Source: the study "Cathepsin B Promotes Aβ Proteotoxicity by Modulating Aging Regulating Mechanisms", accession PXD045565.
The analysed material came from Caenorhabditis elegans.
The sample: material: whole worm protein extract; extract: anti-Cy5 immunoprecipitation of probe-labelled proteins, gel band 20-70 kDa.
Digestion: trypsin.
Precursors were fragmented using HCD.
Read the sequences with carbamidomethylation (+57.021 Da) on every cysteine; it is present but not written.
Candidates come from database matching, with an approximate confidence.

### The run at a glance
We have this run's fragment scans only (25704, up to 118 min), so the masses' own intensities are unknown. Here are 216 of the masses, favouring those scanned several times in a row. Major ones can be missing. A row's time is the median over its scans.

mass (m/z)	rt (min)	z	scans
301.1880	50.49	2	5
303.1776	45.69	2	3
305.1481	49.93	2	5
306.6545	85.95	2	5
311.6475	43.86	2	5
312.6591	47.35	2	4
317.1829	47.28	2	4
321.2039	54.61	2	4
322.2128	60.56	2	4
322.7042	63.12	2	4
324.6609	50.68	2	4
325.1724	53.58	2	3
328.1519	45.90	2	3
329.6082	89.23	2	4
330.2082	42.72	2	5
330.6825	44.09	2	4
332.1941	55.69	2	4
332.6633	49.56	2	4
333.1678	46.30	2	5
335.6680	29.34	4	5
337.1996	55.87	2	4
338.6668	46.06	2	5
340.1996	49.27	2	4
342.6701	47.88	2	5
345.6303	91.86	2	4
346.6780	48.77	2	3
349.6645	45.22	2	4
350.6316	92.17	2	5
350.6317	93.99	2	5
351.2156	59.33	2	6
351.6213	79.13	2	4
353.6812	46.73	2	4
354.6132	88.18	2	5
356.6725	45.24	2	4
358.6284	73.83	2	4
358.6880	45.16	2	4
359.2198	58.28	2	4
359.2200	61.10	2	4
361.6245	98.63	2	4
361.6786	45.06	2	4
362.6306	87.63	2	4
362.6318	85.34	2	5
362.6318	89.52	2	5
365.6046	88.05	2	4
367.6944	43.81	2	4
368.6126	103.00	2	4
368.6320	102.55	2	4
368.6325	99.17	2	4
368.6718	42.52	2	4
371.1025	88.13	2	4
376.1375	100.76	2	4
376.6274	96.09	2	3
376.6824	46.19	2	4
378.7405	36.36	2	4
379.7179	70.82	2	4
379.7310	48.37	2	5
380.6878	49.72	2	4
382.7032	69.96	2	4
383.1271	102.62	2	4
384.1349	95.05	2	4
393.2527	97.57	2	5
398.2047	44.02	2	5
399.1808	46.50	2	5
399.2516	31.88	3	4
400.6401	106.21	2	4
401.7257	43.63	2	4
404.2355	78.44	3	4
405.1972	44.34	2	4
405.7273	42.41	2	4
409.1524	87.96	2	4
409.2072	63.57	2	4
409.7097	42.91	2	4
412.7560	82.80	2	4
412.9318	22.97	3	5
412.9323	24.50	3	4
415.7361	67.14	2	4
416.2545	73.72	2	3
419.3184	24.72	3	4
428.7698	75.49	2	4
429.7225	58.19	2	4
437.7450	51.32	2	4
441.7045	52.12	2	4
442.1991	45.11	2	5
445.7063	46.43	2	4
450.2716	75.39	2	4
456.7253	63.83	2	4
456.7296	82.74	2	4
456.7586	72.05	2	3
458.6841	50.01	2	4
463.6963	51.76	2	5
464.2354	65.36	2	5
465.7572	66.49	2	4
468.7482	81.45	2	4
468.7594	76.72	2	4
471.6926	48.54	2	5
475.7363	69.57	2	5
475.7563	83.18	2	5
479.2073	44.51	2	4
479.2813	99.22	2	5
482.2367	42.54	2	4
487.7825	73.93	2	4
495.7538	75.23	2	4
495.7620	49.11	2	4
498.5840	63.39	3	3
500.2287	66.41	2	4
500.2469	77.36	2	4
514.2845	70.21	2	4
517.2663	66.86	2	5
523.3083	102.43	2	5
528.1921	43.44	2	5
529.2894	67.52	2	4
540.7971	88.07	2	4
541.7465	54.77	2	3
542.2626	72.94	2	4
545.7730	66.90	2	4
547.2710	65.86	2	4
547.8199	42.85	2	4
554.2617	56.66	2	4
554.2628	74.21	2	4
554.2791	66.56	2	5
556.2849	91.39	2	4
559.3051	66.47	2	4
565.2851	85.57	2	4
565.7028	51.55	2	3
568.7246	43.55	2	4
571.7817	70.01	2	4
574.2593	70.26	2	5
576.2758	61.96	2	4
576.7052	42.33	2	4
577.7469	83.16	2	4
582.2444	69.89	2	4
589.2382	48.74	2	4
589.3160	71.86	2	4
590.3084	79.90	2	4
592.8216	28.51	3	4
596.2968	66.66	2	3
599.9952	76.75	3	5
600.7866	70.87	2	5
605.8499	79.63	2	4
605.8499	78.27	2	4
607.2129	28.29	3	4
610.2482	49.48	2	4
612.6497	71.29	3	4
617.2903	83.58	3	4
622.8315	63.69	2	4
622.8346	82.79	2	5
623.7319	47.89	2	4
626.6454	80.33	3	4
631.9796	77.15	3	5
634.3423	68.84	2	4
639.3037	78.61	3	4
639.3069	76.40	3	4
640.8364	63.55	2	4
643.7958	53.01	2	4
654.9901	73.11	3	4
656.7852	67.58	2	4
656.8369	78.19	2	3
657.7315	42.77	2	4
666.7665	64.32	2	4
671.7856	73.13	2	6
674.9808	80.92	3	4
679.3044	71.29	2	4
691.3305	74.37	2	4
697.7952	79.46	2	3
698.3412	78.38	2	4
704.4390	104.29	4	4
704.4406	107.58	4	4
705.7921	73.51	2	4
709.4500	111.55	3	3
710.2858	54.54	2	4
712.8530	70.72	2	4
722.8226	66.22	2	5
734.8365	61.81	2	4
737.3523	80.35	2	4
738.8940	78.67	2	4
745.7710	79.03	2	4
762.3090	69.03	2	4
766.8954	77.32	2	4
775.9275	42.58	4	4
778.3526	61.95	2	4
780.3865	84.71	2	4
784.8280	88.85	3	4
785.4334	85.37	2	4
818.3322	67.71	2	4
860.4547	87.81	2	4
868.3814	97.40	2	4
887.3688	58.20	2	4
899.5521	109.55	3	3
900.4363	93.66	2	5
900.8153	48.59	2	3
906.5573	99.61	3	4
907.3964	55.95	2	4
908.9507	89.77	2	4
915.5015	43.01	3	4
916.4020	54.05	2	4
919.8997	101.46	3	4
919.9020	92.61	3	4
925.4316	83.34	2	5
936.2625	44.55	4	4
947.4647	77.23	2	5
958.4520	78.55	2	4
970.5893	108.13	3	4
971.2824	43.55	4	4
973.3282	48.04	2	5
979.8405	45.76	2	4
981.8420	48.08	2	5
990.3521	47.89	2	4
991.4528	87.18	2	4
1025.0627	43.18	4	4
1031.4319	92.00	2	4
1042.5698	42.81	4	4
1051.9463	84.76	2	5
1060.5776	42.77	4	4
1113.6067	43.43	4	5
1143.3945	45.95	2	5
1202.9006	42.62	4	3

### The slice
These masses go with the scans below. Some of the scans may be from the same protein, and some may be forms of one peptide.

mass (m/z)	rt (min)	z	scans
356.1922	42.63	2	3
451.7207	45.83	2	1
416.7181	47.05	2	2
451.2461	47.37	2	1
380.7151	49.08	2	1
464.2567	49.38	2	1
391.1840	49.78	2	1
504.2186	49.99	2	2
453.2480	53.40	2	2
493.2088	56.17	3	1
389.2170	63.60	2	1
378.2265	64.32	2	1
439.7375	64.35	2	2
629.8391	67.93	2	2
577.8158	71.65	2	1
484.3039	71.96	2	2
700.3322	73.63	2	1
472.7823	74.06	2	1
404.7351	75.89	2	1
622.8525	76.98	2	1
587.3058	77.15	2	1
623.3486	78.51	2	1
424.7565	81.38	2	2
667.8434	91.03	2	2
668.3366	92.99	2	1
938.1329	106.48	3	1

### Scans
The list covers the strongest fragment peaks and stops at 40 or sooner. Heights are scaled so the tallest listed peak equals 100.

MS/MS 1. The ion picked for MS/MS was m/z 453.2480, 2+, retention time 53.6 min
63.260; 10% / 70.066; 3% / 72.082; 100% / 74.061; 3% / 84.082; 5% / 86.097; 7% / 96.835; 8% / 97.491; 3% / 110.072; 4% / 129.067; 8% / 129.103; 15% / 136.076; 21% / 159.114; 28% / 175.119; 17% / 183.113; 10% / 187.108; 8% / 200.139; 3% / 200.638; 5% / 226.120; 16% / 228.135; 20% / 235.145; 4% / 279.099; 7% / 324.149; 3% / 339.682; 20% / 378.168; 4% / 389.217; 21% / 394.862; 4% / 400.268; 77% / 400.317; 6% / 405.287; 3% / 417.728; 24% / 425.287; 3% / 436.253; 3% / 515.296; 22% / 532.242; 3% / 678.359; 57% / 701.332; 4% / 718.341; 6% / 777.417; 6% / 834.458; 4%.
Peaks accounted for: {"175.119": "y1", "400.268": "y3", "515.296": "y4", "678.359": "y5", "339.682": "y5++", "389.217": "y6++", "417.728": "y7++", "129.067": "b2", "228.135": "b3", "200.139": "a3", "279.099": "int(YD)", "378.168": "int(VYD)", "70.066": "immonium P", "72.082": "immonium V", "84.082": "immonium K-NH3", "136.076": "immonium Y"}
ID: AGVYDPKR [99%]
Source protein: Malate dehydrogenase, mitochondrial (mdh-2, O02640)

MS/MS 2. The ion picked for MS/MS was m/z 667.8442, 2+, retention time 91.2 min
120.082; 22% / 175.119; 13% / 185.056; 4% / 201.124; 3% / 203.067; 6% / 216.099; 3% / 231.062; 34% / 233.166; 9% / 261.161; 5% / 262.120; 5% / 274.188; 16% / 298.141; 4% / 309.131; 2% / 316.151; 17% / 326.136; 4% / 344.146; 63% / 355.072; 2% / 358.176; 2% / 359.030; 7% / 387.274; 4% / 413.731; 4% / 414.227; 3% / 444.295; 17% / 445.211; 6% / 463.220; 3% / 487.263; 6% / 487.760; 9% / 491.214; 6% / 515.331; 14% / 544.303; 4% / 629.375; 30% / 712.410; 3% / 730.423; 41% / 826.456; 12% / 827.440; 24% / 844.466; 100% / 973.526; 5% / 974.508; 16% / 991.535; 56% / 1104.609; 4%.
Peaks accounted for: {"175.119": "y1", "274.188": "y2", "387.274": "y3", "444.295": "y4", "515.331": "y5", "629.375": "y6", "730.423": "y7", "844.466": "y8", "991.535": "y9", "231.062": "b2", "344.146": "b3", "491.214": "b4", "712.410": "y7-H2O", "826.456": "y8-H2O", "827.440": "y8-NH3", "413.731": "y8-H2O++", "414.227": "y8-NH3++", "973.526": "y9-H2O", "974.508": "y9-NH3", "487.263": "y9-H2O++", "487.760": "y9-NH3++", "544.303": "y10-NH3++", "326.136": "b3-H2O", "203.067": "a2", "316.151": "a3", "463.220": "a4", "216.099": "int(NT)", "233.166": "int(LF-CO)", "261.161": "int(LF)", "262.120": "int(FN)", "120.082": "immonium F"}
ID: DDLFNTNAGIVR [99%]
Source protein: Malate dehydrogenase, mitochondrial (mdh-2, O02640)

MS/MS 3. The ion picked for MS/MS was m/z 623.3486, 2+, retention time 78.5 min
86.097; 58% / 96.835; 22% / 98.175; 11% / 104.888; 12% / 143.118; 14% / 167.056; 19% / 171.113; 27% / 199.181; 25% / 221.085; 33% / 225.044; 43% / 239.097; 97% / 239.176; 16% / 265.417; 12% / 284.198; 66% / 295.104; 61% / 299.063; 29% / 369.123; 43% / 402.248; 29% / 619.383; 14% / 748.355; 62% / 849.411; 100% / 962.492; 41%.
Peaks accounted for: {"402.248": "y4", "748.355": "y8", "849.411": "y9", "962.492": "y10", "171.113": "b2", "284.198": "b3", "143.118": "a2", "86.097": "immonium L/I"}
ID: VAIITGSSN[+0.9840]GIGR [85%]
Source protein: DeHydrogenases, Short chain (CELE_D1054.8, Q18946)

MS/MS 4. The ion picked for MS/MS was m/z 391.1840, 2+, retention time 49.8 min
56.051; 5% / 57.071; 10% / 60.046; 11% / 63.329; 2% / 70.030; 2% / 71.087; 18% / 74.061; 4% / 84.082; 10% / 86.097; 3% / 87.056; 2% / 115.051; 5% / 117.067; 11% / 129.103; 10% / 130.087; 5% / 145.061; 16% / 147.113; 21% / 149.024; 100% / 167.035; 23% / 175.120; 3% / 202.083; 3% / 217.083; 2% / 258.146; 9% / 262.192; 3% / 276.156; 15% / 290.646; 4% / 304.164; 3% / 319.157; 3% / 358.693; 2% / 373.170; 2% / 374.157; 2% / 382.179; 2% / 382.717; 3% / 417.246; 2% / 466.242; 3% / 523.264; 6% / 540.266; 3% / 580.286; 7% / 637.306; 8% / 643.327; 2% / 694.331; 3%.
Peaks accounted for: {"466.242": "y4", "523.264": "y5", "580.286": "y6", "290.646": "y6++", "637.306": "y7", "319.157": "y7++", "694.331": "y8", "145.061": "b2", "202.083": "b3", "60.046": "a1", "117.067": "a2", "382.179": "prec-H2O++"}
ID: SGGGGGRFS [99%]
Source protein: Keratin, type II cytoskeletal 1 (KRT1, P04264, Homo sapiens) (or a close relative), a common contaminant

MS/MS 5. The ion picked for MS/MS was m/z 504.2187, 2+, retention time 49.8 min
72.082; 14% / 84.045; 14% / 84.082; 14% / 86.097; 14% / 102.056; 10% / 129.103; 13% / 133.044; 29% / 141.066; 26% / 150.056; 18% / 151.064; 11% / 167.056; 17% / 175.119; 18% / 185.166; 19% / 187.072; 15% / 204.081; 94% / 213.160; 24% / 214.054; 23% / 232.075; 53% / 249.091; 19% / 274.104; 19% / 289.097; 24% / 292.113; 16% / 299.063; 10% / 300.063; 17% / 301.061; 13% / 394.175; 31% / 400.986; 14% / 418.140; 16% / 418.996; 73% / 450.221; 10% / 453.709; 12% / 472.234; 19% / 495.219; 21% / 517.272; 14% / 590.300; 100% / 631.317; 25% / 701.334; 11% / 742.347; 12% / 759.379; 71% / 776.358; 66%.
Peaks accounted for: {"394.175": "y3", "590.300": "y5", "776.358": "y7", "232.075": "b2", "289.097": "b3", "418.140": "b4", "129.103": "y1-H2O", "701.334": "y6-H2O", "133.044": "a1", "204.081": "a2", "495.219": "prec-H2O++", "187.072": "int(GE)", "72.082": "immonium V", "84.045": "immonium E-H2O", "84.082": "immonium K-NH3", "102.056": "immonium E"}
ID: CAGEPVCSK [85%]
Source protein: DUF19 domain-containing protein (CELE_Y57G11B.5, O18224)

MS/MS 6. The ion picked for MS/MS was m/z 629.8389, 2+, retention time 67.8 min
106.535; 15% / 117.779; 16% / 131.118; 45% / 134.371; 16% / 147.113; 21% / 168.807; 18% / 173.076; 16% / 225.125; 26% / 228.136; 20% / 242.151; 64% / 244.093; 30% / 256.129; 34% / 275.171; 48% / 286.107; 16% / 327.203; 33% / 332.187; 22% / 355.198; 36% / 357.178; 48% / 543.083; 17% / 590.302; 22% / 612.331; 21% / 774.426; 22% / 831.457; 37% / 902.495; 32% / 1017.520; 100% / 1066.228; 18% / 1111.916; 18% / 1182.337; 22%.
Peaks accounted for: {"147.113": "y1", "332.187": "y3", "774.426": "y7", "831.457": "y8", "902.495": "y9", "1017.520": "y10", "242.151": "b2", "357.178": "b3", "225.125": "b2-NH3", "244.093": "int(QD)"}
ID: IQDAGTE[+14.0157]VVNAK [85%]
Source protein: Malate dehydrogenase, mitochondrial (mdh-2, O02640)

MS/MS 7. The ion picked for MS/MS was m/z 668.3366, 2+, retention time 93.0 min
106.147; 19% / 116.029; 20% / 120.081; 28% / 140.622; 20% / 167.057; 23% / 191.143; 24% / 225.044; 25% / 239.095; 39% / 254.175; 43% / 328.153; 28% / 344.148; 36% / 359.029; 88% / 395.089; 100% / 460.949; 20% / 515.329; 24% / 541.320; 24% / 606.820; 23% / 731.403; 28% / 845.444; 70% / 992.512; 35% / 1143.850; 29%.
Against scan 2, the neutral mass is about 0.98 Da heavier. Recurring here: scan 2's b3 and y5. Shifted by that mass: scan 2's y7 to 731.403, y8 to 845.444, y9 to 992.512.
Peaks accounted for: {"515.329": "y5", "731.403": "y7", "845.444": "y8", "992.512": "y9", "344.148": "b3", "120.081": "immonium F"}
ID: DDLFNTN[+0.9840]AGIVR [85%]
Source protein: Malate dehydrogenase, mitochondrial (mdh-2, O02640)

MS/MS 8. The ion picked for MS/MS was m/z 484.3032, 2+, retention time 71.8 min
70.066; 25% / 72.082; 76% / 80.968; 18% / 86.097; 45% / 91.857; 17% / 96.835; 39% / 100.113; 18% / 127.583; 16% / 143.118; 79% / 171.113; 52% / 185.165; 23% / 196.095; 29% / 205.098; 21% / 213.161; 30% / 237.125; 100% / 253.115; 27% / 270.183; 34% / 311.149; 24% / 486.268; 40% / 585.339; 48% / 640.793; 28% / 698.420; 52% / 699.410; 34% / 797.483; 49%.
Peaks accounted for: {"486.268": "y5", "585.339": "y6", "698.420": "y7", "797.483": "y8", "171.113": "b2", "270.183": "b3", "143.118": "a2", "185.165": "int(VL-CO)", "213.161": "int(VL)", "70.066": "immonium P", "72.082": "immonium V", "86.097": "immonium L/I"}
ID: AVVLVGGPQK [90%]
Source protein: Nucleotidyl transferase domain-containing protein (CELE_Y47D9A.1, Q9N4V3)

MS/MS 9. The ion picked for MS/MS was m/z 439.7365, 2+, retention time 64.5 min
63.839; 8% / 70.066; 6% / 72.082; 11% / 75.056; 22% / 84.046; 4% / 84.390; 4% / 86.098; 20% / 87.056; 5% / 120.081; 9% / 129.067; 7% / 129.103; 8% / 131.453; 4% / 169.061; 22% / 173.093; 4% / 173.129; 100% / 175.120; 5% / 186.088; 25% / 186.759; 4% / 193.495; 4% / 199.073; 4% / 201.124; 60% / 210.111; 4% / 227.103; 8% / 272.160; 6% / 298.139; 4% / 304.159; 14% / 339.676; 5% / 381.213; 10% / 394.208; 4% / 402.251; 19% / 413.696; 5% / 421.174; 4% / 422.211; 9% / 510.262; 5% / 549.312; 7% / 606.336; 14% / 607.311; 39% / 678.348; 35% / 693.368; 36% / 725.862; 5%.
Peaks accounted for: {"381.213": "y3", "510.262": "y4", "607.311": "y5", "304.159": "y5++", "678.348": "y6", "339.676": "y6++", "201.124": "b2", "272.160": "b3", "129.103": "y1-H2O", "173.129": "a2", "227.103": "int(PE)", "298.139": "int(APE)", "70.066": "immonium P", "84.046": "immonium E-H2O", "86.098": "immonium L/I"}
ID: SLAPEYAK [60%]
Source protein: Protein disulfide-isomerase 2 (pdi-2, Q17770), if the peptide is right

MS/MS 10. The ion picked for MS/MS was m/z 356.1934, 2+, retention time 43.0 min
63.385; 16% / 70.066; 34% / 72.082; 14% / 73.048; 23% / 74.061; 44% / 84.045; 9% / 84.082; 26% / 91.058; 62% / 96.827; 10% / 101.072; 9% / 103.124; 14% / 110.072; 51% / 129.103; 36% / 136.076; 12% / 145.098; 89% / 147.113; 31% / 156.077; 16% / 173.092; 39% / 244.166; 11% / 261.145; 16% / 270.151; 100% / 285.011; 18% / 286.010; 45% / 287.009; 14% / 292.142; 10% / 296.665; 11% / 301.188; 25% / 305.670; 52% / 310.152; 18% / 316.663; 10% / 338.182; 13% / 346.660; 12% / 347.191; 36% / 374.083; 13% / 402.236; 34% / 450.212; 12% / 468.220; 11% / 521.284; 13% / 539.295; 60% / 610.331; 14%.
Peaks accounted for: {"147.113": "y1", "244.166": "y2", "301.188": "y3", "402.236": "y4", "539.295": "y5", "270.151": "y5++", "610.331": "y6", "305.670": "y6++", "173.092": "b2", "310.152": "b3", "468.220": "b5", "129.103": "y1-H2O", "521.284": "y5-H2O", "261.145": "y5-H2O++", "296.665": "y6-H2O++", "292.142": "b3-H2O", "450.212": "b5-H2O", "74.061": "a1", "145.098": "a2", "347.191": "prec-H2O++", "70.066": "immonium P", "84.082": "immonium K-NH3", "110.072": "immonium H"}
ID: TAHTGPK [99%]
Source protein: Malate dehydrogenase, mitochondrial (mdh-2, O02640)

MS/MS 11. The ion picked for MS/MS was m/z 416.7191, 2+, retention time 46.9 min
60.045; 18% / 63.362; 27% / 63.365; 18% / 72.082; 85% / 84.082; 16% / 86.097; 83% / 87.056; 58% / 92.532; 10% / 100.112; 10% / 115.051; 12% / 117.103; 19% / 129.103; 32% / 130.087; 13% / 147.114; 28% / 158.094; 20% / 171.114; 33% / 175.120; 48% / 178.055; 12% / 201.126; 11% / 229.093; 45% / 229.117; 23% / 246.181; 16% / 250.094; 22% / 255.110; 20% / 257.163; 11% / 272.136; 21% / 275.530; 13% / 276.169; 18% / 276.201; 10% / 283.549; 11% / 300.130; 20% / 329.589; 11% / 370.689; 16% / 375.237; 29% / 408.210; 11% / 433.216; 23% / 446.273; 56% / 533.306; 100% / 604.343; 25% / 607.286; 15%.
Peaks accounted for: {"175.120": "y1", "276.169": "y2", "375.237": "y3", "446.273": "y4", "533.306": "y5", "604.343": "y6", "115.051": "b2", "229.093": "b3", "300.130": "b4", "158.094": "y1-NH3", "87.056": "a2", "272.136": "a4", "408.210": "prec-NH3++", "171.114": "int(AV)", "201.126": "int(VT)", "60.045": "immonium S", "72.082": "immonium V"}
ID: GGNASAVTR [99%]
Source protein: Isocitrate dehydrogenase [NADP] (idh-1, H9G2T4)

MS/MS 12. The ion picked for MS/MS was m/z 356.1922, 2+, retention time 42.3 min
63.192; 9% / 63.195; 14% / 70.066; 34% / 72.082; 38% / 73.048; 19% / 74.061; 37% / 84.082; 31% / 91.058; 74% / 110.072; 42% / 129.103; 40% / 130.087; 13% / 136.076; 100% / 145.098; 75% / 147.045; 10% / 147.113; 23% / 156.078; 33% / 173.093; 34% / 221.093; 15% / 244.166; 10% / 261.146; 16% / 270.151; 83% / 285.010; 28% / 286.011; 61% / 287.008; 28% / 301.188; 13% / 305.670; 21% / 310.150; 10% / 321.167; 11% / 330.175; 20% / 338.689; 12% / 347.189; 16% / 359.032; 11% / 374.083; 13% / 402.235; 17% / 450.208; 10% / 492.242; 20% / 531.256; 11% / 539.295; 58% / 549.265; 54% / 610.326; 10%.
The same precursor as scan 10. Shared peaks include scan 10's y1, y2, y3, y4, y5, y5++, y6 and y6++.
Peaks accounted for: {"147.113": "y1", "244.166": "y2", "301.188": "y3", "402.235": "y4", "539.295": "y5", "270.151": "y5++", "610.326": "y6", "305.670": "y6++", "173.093": "b2", "310.150": "b3", "129.103": "y1-H2O", "130.087": "y1-NH3", "261.146": "y5-H2O++", "450.208": "b5-H2O", "74.061": "a1", "145.098": "a2", "347.189": "prec-H2O++", "70.066": "immonium P", "84.082": "immonium K-NH3", "110.072": "immonium H"}
ID: TAHTGPK [90%]
Source protein: Malate dehydrogenase, mitochondrial (mdh-2, O02640)

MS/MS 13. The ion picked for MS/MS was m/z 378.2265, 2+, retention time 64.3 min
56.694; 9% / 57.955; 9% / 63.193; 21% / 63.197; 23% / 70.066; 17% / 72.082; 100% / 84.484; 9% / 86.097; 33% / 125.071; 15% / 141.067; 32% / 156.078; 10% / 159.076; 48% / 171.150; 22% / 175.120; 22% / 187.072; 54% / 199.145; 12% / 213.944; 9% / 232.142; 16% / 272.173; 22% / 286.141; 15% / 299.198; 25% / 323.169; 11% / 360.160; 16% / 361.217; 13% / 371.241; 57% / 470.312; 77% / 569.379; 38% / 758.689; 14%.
Peaks accounted for: {"175.120": "y1", "272.173": "y2", "371.241": "y3", "470.312": "y4", "569.379": "y5", "187.072": "b2", "286.141": "b3", "159.076": "a2", "171.150": "int(VV-CO)", "199.145": "int(VV)", "70.066": "immonium P", "72.082": "immonium V"}
ID: GEVVVPR [98%]
Source protein: K Homology domain-containing protein (fubl-1, Q17936)

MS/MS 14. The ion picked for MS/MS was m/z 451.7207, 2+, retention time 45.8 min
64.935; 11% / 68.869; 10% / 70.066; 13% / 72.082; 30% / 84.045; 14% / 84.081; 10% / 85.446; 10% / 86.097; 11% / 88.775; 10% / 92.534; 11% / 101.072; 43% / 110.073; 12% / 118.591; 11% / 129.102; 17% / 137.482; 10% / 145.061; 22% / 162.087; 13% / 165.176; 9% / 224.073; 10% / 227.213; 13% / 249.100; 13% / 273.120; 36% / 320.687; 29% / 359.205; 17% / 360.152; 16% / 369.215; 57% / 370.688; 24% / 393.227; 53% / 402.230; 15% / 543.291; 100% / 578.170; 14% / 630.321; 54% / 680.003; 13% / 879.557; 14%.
Peaks accounted for: {"359.205": "y3", "543.291": "y5", "630.321": "y6", "145.061": "b2", "273.120": "b3", "360.152": "b4", "370.688": "y7-H2O++", "70.066": "immonium P", "84.045": "immonium Q-NH3", "101.072": "immonium Q"}
ID: SGQSPSPSR [95%]
Source protein: Hornerin (HRNR, Q86YZ3, Homo sapiens), a common contaminant

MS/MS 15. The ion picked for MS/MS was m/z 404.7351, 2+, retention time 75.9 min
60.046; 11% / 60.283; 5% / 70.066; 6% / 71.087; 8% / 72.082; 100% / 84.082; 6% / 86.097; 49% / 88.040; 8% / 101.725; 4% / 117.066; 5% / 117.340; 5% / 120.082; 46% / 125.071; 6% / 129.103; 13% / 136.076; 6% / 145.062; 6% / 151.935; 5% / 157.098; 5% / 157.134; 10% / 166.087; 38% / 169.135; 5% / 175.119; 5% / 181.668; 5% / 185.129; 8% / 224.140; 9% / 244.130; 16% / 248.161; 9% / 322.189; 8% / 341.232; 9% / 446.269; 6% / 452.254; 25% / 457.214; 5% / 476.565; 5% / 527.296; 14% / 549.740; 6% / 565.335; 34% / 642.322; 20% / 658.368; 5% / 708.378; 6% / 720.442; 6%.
Peaks accounted for: {"248.161": "y2", "452.254": "y4", "565.335": "y5", "145.062": "b2", "244.130": "b3", "129.103": "y1-H2O", "60.046": "a1", "117.066": "a2", "157.098": "int(GV)", "72.082": "immonium V", "84.082": "immonium K-NH3", "86.097": "immonium L/I", "120.082": "immonium F"}
ID: SGVIGFTK [90%]
Source protein: (3R)-3-hydroxyacyl-CoA dehydrogenase (dhs-11, A0A163UT65)

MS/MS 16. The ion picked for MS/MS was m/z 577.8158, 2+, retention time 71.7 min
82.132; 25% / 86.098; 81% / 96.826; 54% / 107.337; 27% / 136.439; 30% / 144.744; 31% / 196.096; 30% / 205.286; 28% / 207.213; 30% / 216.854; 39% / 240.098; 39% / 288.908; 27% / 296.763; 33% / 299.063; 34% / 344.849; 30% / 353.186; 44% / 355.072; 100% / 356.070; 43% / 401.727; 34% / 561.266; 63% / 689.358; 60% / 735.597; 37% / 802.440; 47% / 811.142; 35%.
Peaks accounted for: {"561.266": "y4", "689.358": "y5", "802.440": "y6", "401.727": "y6++", "240.098": "b2", "353.186": "b3", "86.098": "immonium L/I"}
ID: [-17.0265]-QQLLKEQER [98%]
Source protein: Troponin I 2 (unc-27, Q9GYF1)

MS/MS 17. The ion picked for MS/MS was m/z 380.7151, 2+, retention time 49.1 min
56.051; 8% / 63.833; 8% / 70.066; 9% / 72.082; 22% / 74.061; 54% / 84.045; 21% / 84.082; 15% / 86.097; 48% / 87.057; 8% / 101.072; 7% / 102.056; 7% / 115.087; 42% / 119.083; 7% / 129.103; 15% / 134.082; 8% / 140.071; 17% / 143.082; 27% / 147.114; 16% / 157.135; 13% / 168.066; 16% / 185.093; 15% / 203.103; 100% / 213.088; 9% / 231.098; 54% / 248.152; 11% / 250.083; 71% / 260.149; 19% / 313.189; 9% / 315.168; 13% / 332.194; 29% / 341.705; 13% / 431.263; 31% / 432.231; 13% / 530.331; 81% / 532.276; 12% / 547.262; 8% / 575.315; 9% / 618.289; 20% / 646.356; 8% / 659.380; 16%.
Peaks accounted for: {"147.114": "y1", "332.194": "y3", "431.263": "y4", "530.331": "y5", "659.380": "y6", "231.098": "b2", "129.103": "y1-H2O", "315.168": "y3-NH3", "213.088": "b2-H2O", "74.061": "a1", "203.103": "a2", "313.189": "int(VVN)", "72.082": "immonium V", "84.045": "immonium E-H2O", "84.082": "immonium K-NH3", "87.057": "immonium N", "102.056": "immonium E"}
ID: TEVVNAK [99%]
Source protein: Malate dehydrogenase, mitochondrial (mdh-2, O02640)

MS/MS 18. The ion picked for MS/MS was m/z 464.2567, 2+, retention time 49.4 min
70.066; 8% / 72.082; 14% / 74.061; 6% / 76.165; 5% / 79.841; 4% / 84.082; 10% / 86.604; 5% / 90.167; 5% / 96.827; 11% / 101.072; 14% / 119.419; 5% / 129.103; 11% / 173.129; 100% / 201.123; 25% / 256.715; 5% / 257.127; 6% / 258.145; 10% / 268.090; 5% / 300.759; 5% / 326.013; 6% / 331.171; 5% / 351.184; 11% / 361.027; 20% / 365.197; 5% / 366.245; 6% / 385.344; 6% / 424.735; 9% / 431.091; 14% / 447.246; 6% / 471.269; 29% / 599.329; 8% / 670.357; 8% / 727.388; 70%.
Peaks accounted for: {"471.269": "y4", "599.329": "y5", "670.357": "y6", "727.388": "y7", "201.123": "b2", "258.145": "b3", "74.061": "a1", "173.129": "a2", "257.127": "int(GAQ)", "70.066": "immonium P", "72.082": "immonium V", "101.072": "immonium Q"}
ID: TVGAQPQAR [95%]
Source protein: T-complex protein 1 subunit theta (cct-8, Q9N358)

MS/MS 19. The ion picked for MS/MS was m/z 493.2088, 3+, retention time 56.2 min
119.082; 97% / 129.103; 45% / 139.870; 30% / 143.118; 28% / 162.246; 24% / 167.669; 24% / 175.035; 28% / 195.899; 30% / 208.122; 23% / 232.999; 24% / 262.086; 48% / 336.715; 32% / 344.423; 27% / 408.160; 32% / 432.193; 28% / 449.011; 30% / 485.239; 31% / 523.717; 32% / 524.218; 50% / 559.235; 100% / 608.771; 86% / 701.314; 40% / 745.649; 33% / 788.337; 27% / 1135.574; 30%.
Peaks accounted for: none made
ID: unidentified

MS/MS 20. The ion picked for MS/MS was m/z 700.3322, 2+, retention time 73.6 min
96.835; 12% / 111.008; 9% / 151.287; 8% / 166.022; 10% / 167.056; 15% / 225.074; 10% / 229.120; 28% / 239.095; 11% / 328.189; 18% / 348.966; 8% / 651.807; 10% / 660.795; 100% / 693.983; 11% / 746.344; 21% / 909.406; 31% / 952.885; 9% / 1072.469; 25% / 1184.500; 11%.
Peaks accounted for: {"746.344": "y7", "909.406": "y8", "1072.469": "y9", "229.120": "b2", "328.189": "b3"}
ID: IDVYYNEANNGK [90%]
Source protein: Tubulin beta-2 chain (tbb-2, P52275)

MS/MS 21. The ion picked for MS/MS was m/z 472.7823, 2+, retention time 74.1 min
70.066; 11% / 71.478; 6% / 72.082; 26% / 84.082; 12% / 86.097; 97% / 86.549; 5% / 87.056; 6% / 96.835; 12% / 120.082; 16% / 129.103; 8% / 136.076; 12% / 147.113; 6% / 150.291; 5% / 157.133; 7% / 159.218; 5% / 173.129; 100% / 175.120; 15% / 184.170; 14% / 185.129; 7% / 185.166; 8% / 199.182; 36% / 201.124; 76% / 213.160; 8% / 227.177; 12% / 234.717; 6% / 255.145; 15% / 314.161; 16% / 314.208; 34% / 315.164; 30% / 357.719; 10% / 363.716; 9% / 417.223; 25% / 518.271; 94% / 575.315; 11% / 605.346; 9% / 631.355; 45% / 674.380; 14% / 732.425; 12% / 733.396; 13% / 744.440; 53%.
Peaks accounted for: {"175.120": "y1", "417.223": "y4", "518.271": "y5", "631.355": "y6", "744.440": "y7", "201.124": "b2", "314.208": "b3", "363.716": "y7-H2O++", "173.129": "a2", "199.182": "int(IL-CO)", "227.177": "int(IL)", "86.097": "immonium L/I", "87.056": "immonium N"}
ID: SILITGANR [50%]; else SLLITGANR [50%]
Mass alone cannot separate the I and L versions.
Source protein: DeHydrogenases, Short chain (CELE_F20G2.2, Q93545)

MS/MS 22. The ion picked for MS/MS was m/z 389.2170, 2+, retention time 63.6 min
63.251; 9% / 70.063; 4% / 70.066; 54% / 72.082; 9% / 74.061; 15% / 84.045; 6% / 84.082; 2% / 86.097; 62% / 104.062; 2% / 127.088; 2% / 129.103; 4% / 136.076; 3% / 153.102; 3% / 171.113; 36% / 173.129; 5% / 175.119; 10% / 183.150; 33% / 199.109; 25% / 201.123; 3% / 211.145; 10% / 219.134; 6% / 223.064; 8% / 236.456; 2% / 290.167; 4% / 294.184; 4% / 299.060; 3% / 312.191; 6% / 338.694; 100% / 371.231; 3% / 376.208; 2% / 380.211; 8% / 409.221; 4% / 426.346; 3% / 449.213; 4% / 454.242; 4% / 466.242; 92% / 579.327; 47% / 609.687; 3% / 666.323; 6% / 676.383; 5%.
Peaks accounted for: {"175.119": "y1", "409.221": "y3", "466.242": "y4", "579.327": "y5", "290.167": "y5++", "676.383": "y6", "338.694": "y6++", "199.109": "b2", "312.191": "b3", "449.213": "y4-NH3", "294.184": "b3-H2O", "74.061": "a1", "171.113": "a2", "380.211": "prec-H2O++", "183.150": "int(PI-CO)", "211.145": "int(PI)", "70.066": "immonium P", "86.097": "immonium L/I"}
ID: TPIGSFR [75%]

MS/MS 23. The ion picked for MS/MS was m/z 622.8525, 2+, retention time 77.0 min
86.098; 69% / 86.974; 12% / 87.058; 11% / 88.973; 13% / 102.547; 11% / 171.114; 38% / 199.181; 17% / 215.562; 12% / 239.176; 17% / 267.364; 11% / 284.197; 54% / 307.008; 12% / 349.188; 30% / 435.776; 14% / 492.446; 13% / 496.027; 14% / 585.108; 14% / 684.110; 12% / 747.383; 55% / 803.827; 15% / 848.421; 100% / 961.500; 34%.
Against scan 3, the neutral mass is about 0.99 Da lighter. The peaks in common include that scan's b2 and b3. Shifted by that mass: that scan's y9 to 848.421, y10 to 961.500.
Peaks accounted for: {"747.383": "y8", "848.421": "y9", "961.500": "y10", "171.114": "b2", "284.197": "b3", "86.098": "immonium L/I"}
ID: VAIITGSSNGIGR [85%]
Source protein: DeHydrogenases, Short chain (CELE_D1054.8, Q18946)

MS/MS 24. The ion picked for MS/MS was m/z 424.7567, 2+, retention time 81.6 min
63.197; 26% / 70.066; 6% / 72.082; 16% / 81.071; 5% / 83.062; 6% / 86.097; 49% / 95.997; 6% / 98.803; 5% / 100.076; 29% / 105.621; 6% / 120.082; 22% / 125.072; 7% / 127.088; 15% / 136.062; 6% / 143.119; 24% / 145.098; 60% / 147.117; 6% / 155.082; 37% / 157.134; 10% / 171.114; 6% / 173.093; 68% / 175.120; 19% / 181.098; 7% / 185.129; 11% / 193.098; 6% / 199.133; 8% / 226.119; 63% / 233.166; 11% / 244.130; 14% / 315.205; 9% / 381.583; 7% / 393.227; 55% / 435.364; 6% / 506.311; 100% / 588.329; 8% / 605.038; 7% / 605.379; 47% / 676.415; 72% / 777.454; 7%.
Peaks accounted for: {"175.120": "y1", "393.227": "y3", "506.311": "y4", "605.379": "y5", "676.415": "y6", "173.093": "b2", "244.130": "b3", "155.082": "b2-H2O", "226.119": "b3-H2O", "145.098": "a2", "143.119": "int(AV-CO)", "171.114": "int(AV)", "72.082": "immonium V", "86.097": "immonium L/I", "120.082": "immonium F"}
ID: ATAVLFAR [99%]
Source protein: DeHydrogenases, Short chain (CELE_D1054.8, Q18946)

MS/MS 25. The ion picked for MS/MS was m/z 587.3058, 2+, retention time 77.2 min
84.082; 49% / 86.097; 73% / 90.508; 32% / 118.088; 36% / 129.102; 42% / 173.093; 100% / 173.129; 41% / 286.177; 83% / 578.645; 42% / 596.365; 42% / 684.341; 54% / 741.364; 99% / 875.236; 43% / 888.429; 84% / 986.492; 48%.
Peaks accounted for: {"684.341": "y6", "741.364": "y7", "888.429": "y8", "173.093": "b2", "286.177": "b3", "86.097": "immonium L/I"}
ID: TALFGPNPNRS [90%]
Source protein: V-type proton ATPase subunit E (vha-8, Q95X44)

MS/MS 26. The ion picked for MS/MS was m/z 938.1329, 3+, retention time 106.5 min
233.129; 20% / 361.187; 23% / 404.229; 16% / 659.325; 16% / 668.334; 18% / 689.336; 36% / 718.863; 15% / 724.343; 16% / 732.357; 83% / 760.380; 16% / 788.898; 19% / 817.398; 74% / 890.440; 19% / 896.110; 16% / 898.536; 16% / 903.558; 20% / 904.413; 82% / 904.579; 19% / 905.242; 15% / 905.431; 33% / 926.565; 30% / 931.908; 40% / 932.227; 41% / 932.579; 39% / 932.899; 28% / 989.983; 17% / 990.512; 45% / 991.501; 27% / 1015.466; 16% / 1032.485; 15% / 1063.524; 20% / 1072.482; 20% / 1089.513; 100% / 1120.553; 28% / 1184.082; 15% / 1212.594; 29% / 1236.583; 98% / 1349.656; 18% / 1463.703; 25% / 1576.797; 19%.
Peaks accounted for: none made
ID: unidentified

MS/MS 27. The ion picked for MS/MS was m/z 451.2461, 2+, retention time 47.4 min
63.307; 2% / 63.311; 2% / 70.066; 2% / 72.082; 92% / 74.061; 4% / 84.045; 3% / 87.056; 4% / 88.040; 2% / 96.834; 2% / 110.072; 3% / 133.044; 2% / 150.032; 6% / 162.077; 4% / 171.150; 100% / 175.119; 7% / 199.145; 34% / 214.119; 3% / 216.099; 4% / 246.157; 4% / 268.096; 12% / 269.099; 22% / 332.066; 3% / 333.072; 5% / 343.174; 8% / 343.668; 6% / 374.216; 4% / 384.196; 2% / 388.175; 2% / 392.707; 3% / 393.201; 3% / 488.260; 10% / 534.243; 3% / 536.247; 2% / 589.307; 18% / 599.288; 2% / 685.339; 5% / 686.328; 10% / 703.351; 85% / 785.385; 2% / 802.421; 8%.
Peaks accounted for: {"175.119": "y1", "246.157": "y2", "374.216": "y3", "488.260": "y4", "589.307": "y5", "703.351": "y6", "802.421": "y7", "199.145": "b2", "685.339": "y6-H2O", "686.328": "y6-NH3", "343.174": "y6-H2O++", "343.668": "y6-NH3++", "785.385": "y7-NH3", "392.707": "y7-H2O++", "393.201": "y7-NH3++", "171.150": "a2", "214.119": "int(VN)", "216.099": "int(NT)", "72.082": "immonium V", "74.061": "immonium T", "84.045": "immonium Q-NH3", "87.056": "immonium N"}
ID: VVNTNQAR [90%]
Source protein: Tryptophan--tRNA ligase, cytoplasmic (wars-1, G5EDY2)

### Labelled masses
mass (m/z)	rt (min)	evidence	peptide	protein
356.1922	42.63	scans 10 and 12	TAHTGPK	mdh-2
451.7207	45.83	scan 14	SGQSPSPSR	HRNR of Homo sapiens, a contaminant
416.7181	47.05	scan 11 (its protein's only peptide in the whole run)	GGNASAVTR	idh-1 (rests on one peptide)
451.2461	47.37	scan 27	VVNTNQAR	wars-1
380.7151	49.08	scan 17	TEVVNAK	mdh-2
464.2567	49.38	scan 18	TVGAQPQAR	cct-8
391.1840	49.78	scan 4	SGGGGGRFS	KRT1 of Homo sapiens (or a close relative), a contaminant
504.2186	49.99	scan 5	CAGEPVCSK	DUF19 domain-containing protein (O18224)
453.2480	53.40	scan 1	AGVYDPKR	mdh-2
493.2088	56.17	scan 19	unknown	-
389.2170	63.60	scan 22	TPIGSFR (uncertain)	-
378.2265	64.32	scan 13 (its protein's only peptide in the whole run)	GEVVVPR	fubl-1 (rests on one peptide)
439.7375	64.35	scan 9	SLAPEYAK (uncertain)	pdi-2, if the peptide is right
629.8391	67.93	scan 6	IQDAGTE[+14.0157]VVNAK	mdh-2
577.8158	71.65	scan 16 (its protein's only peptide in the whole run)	[-17.0265]-QQLLKEQER	unc-27 (rests on one peptide)
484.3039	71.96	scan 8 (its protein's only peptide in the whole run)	AVVLVGGPQK	Nucleotidyl transferase domain-containing protein (Q9N4V3) (rests on one peptide)
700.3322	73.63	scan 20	IDVYYNEANNGK	tbb-2
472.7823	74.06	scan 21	SILITGANR (I or L uncertain)	DeHydrogenases, Short chain (Q93545)
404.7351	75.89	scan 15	SGVIGFTK	dhs-11
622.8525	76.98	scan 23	VAIITGSSNGIGR	DeHydrogenases, Short chain (Q18946)
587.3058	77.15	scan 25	TALFGPNPNRS	vha-8
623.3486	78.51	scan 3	VAIITGSSN[+0.9840]GIGR	DeHydrogenases, Short chain (Q18946)
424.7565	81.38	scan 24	ATAVLFAR	DeHydrogenases, Short chain (Q18946)
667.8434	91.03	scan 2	DDLFNTNAGIVR	mdh-2
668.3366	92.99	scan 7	DDLFNTN[+0.9840]AGIVR	mdh-2
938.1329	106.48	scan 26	unknown	-

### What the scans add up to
- Scans 1, 2, 6, 7, 10, 12 and 17: 5 peptides of Malate dehydrogenase, mitochondrial (mdh-2, O02640). These scans cover residues 82-88, 115-126, 162-169 and 234-245 of its 341 residues.
- Scans 3, 23 and 24: 2 peptides of DeHydrogenases, Short chain (CELE_D1054.8, Q18946). These scans cover residues 8-28 of its 278 residues.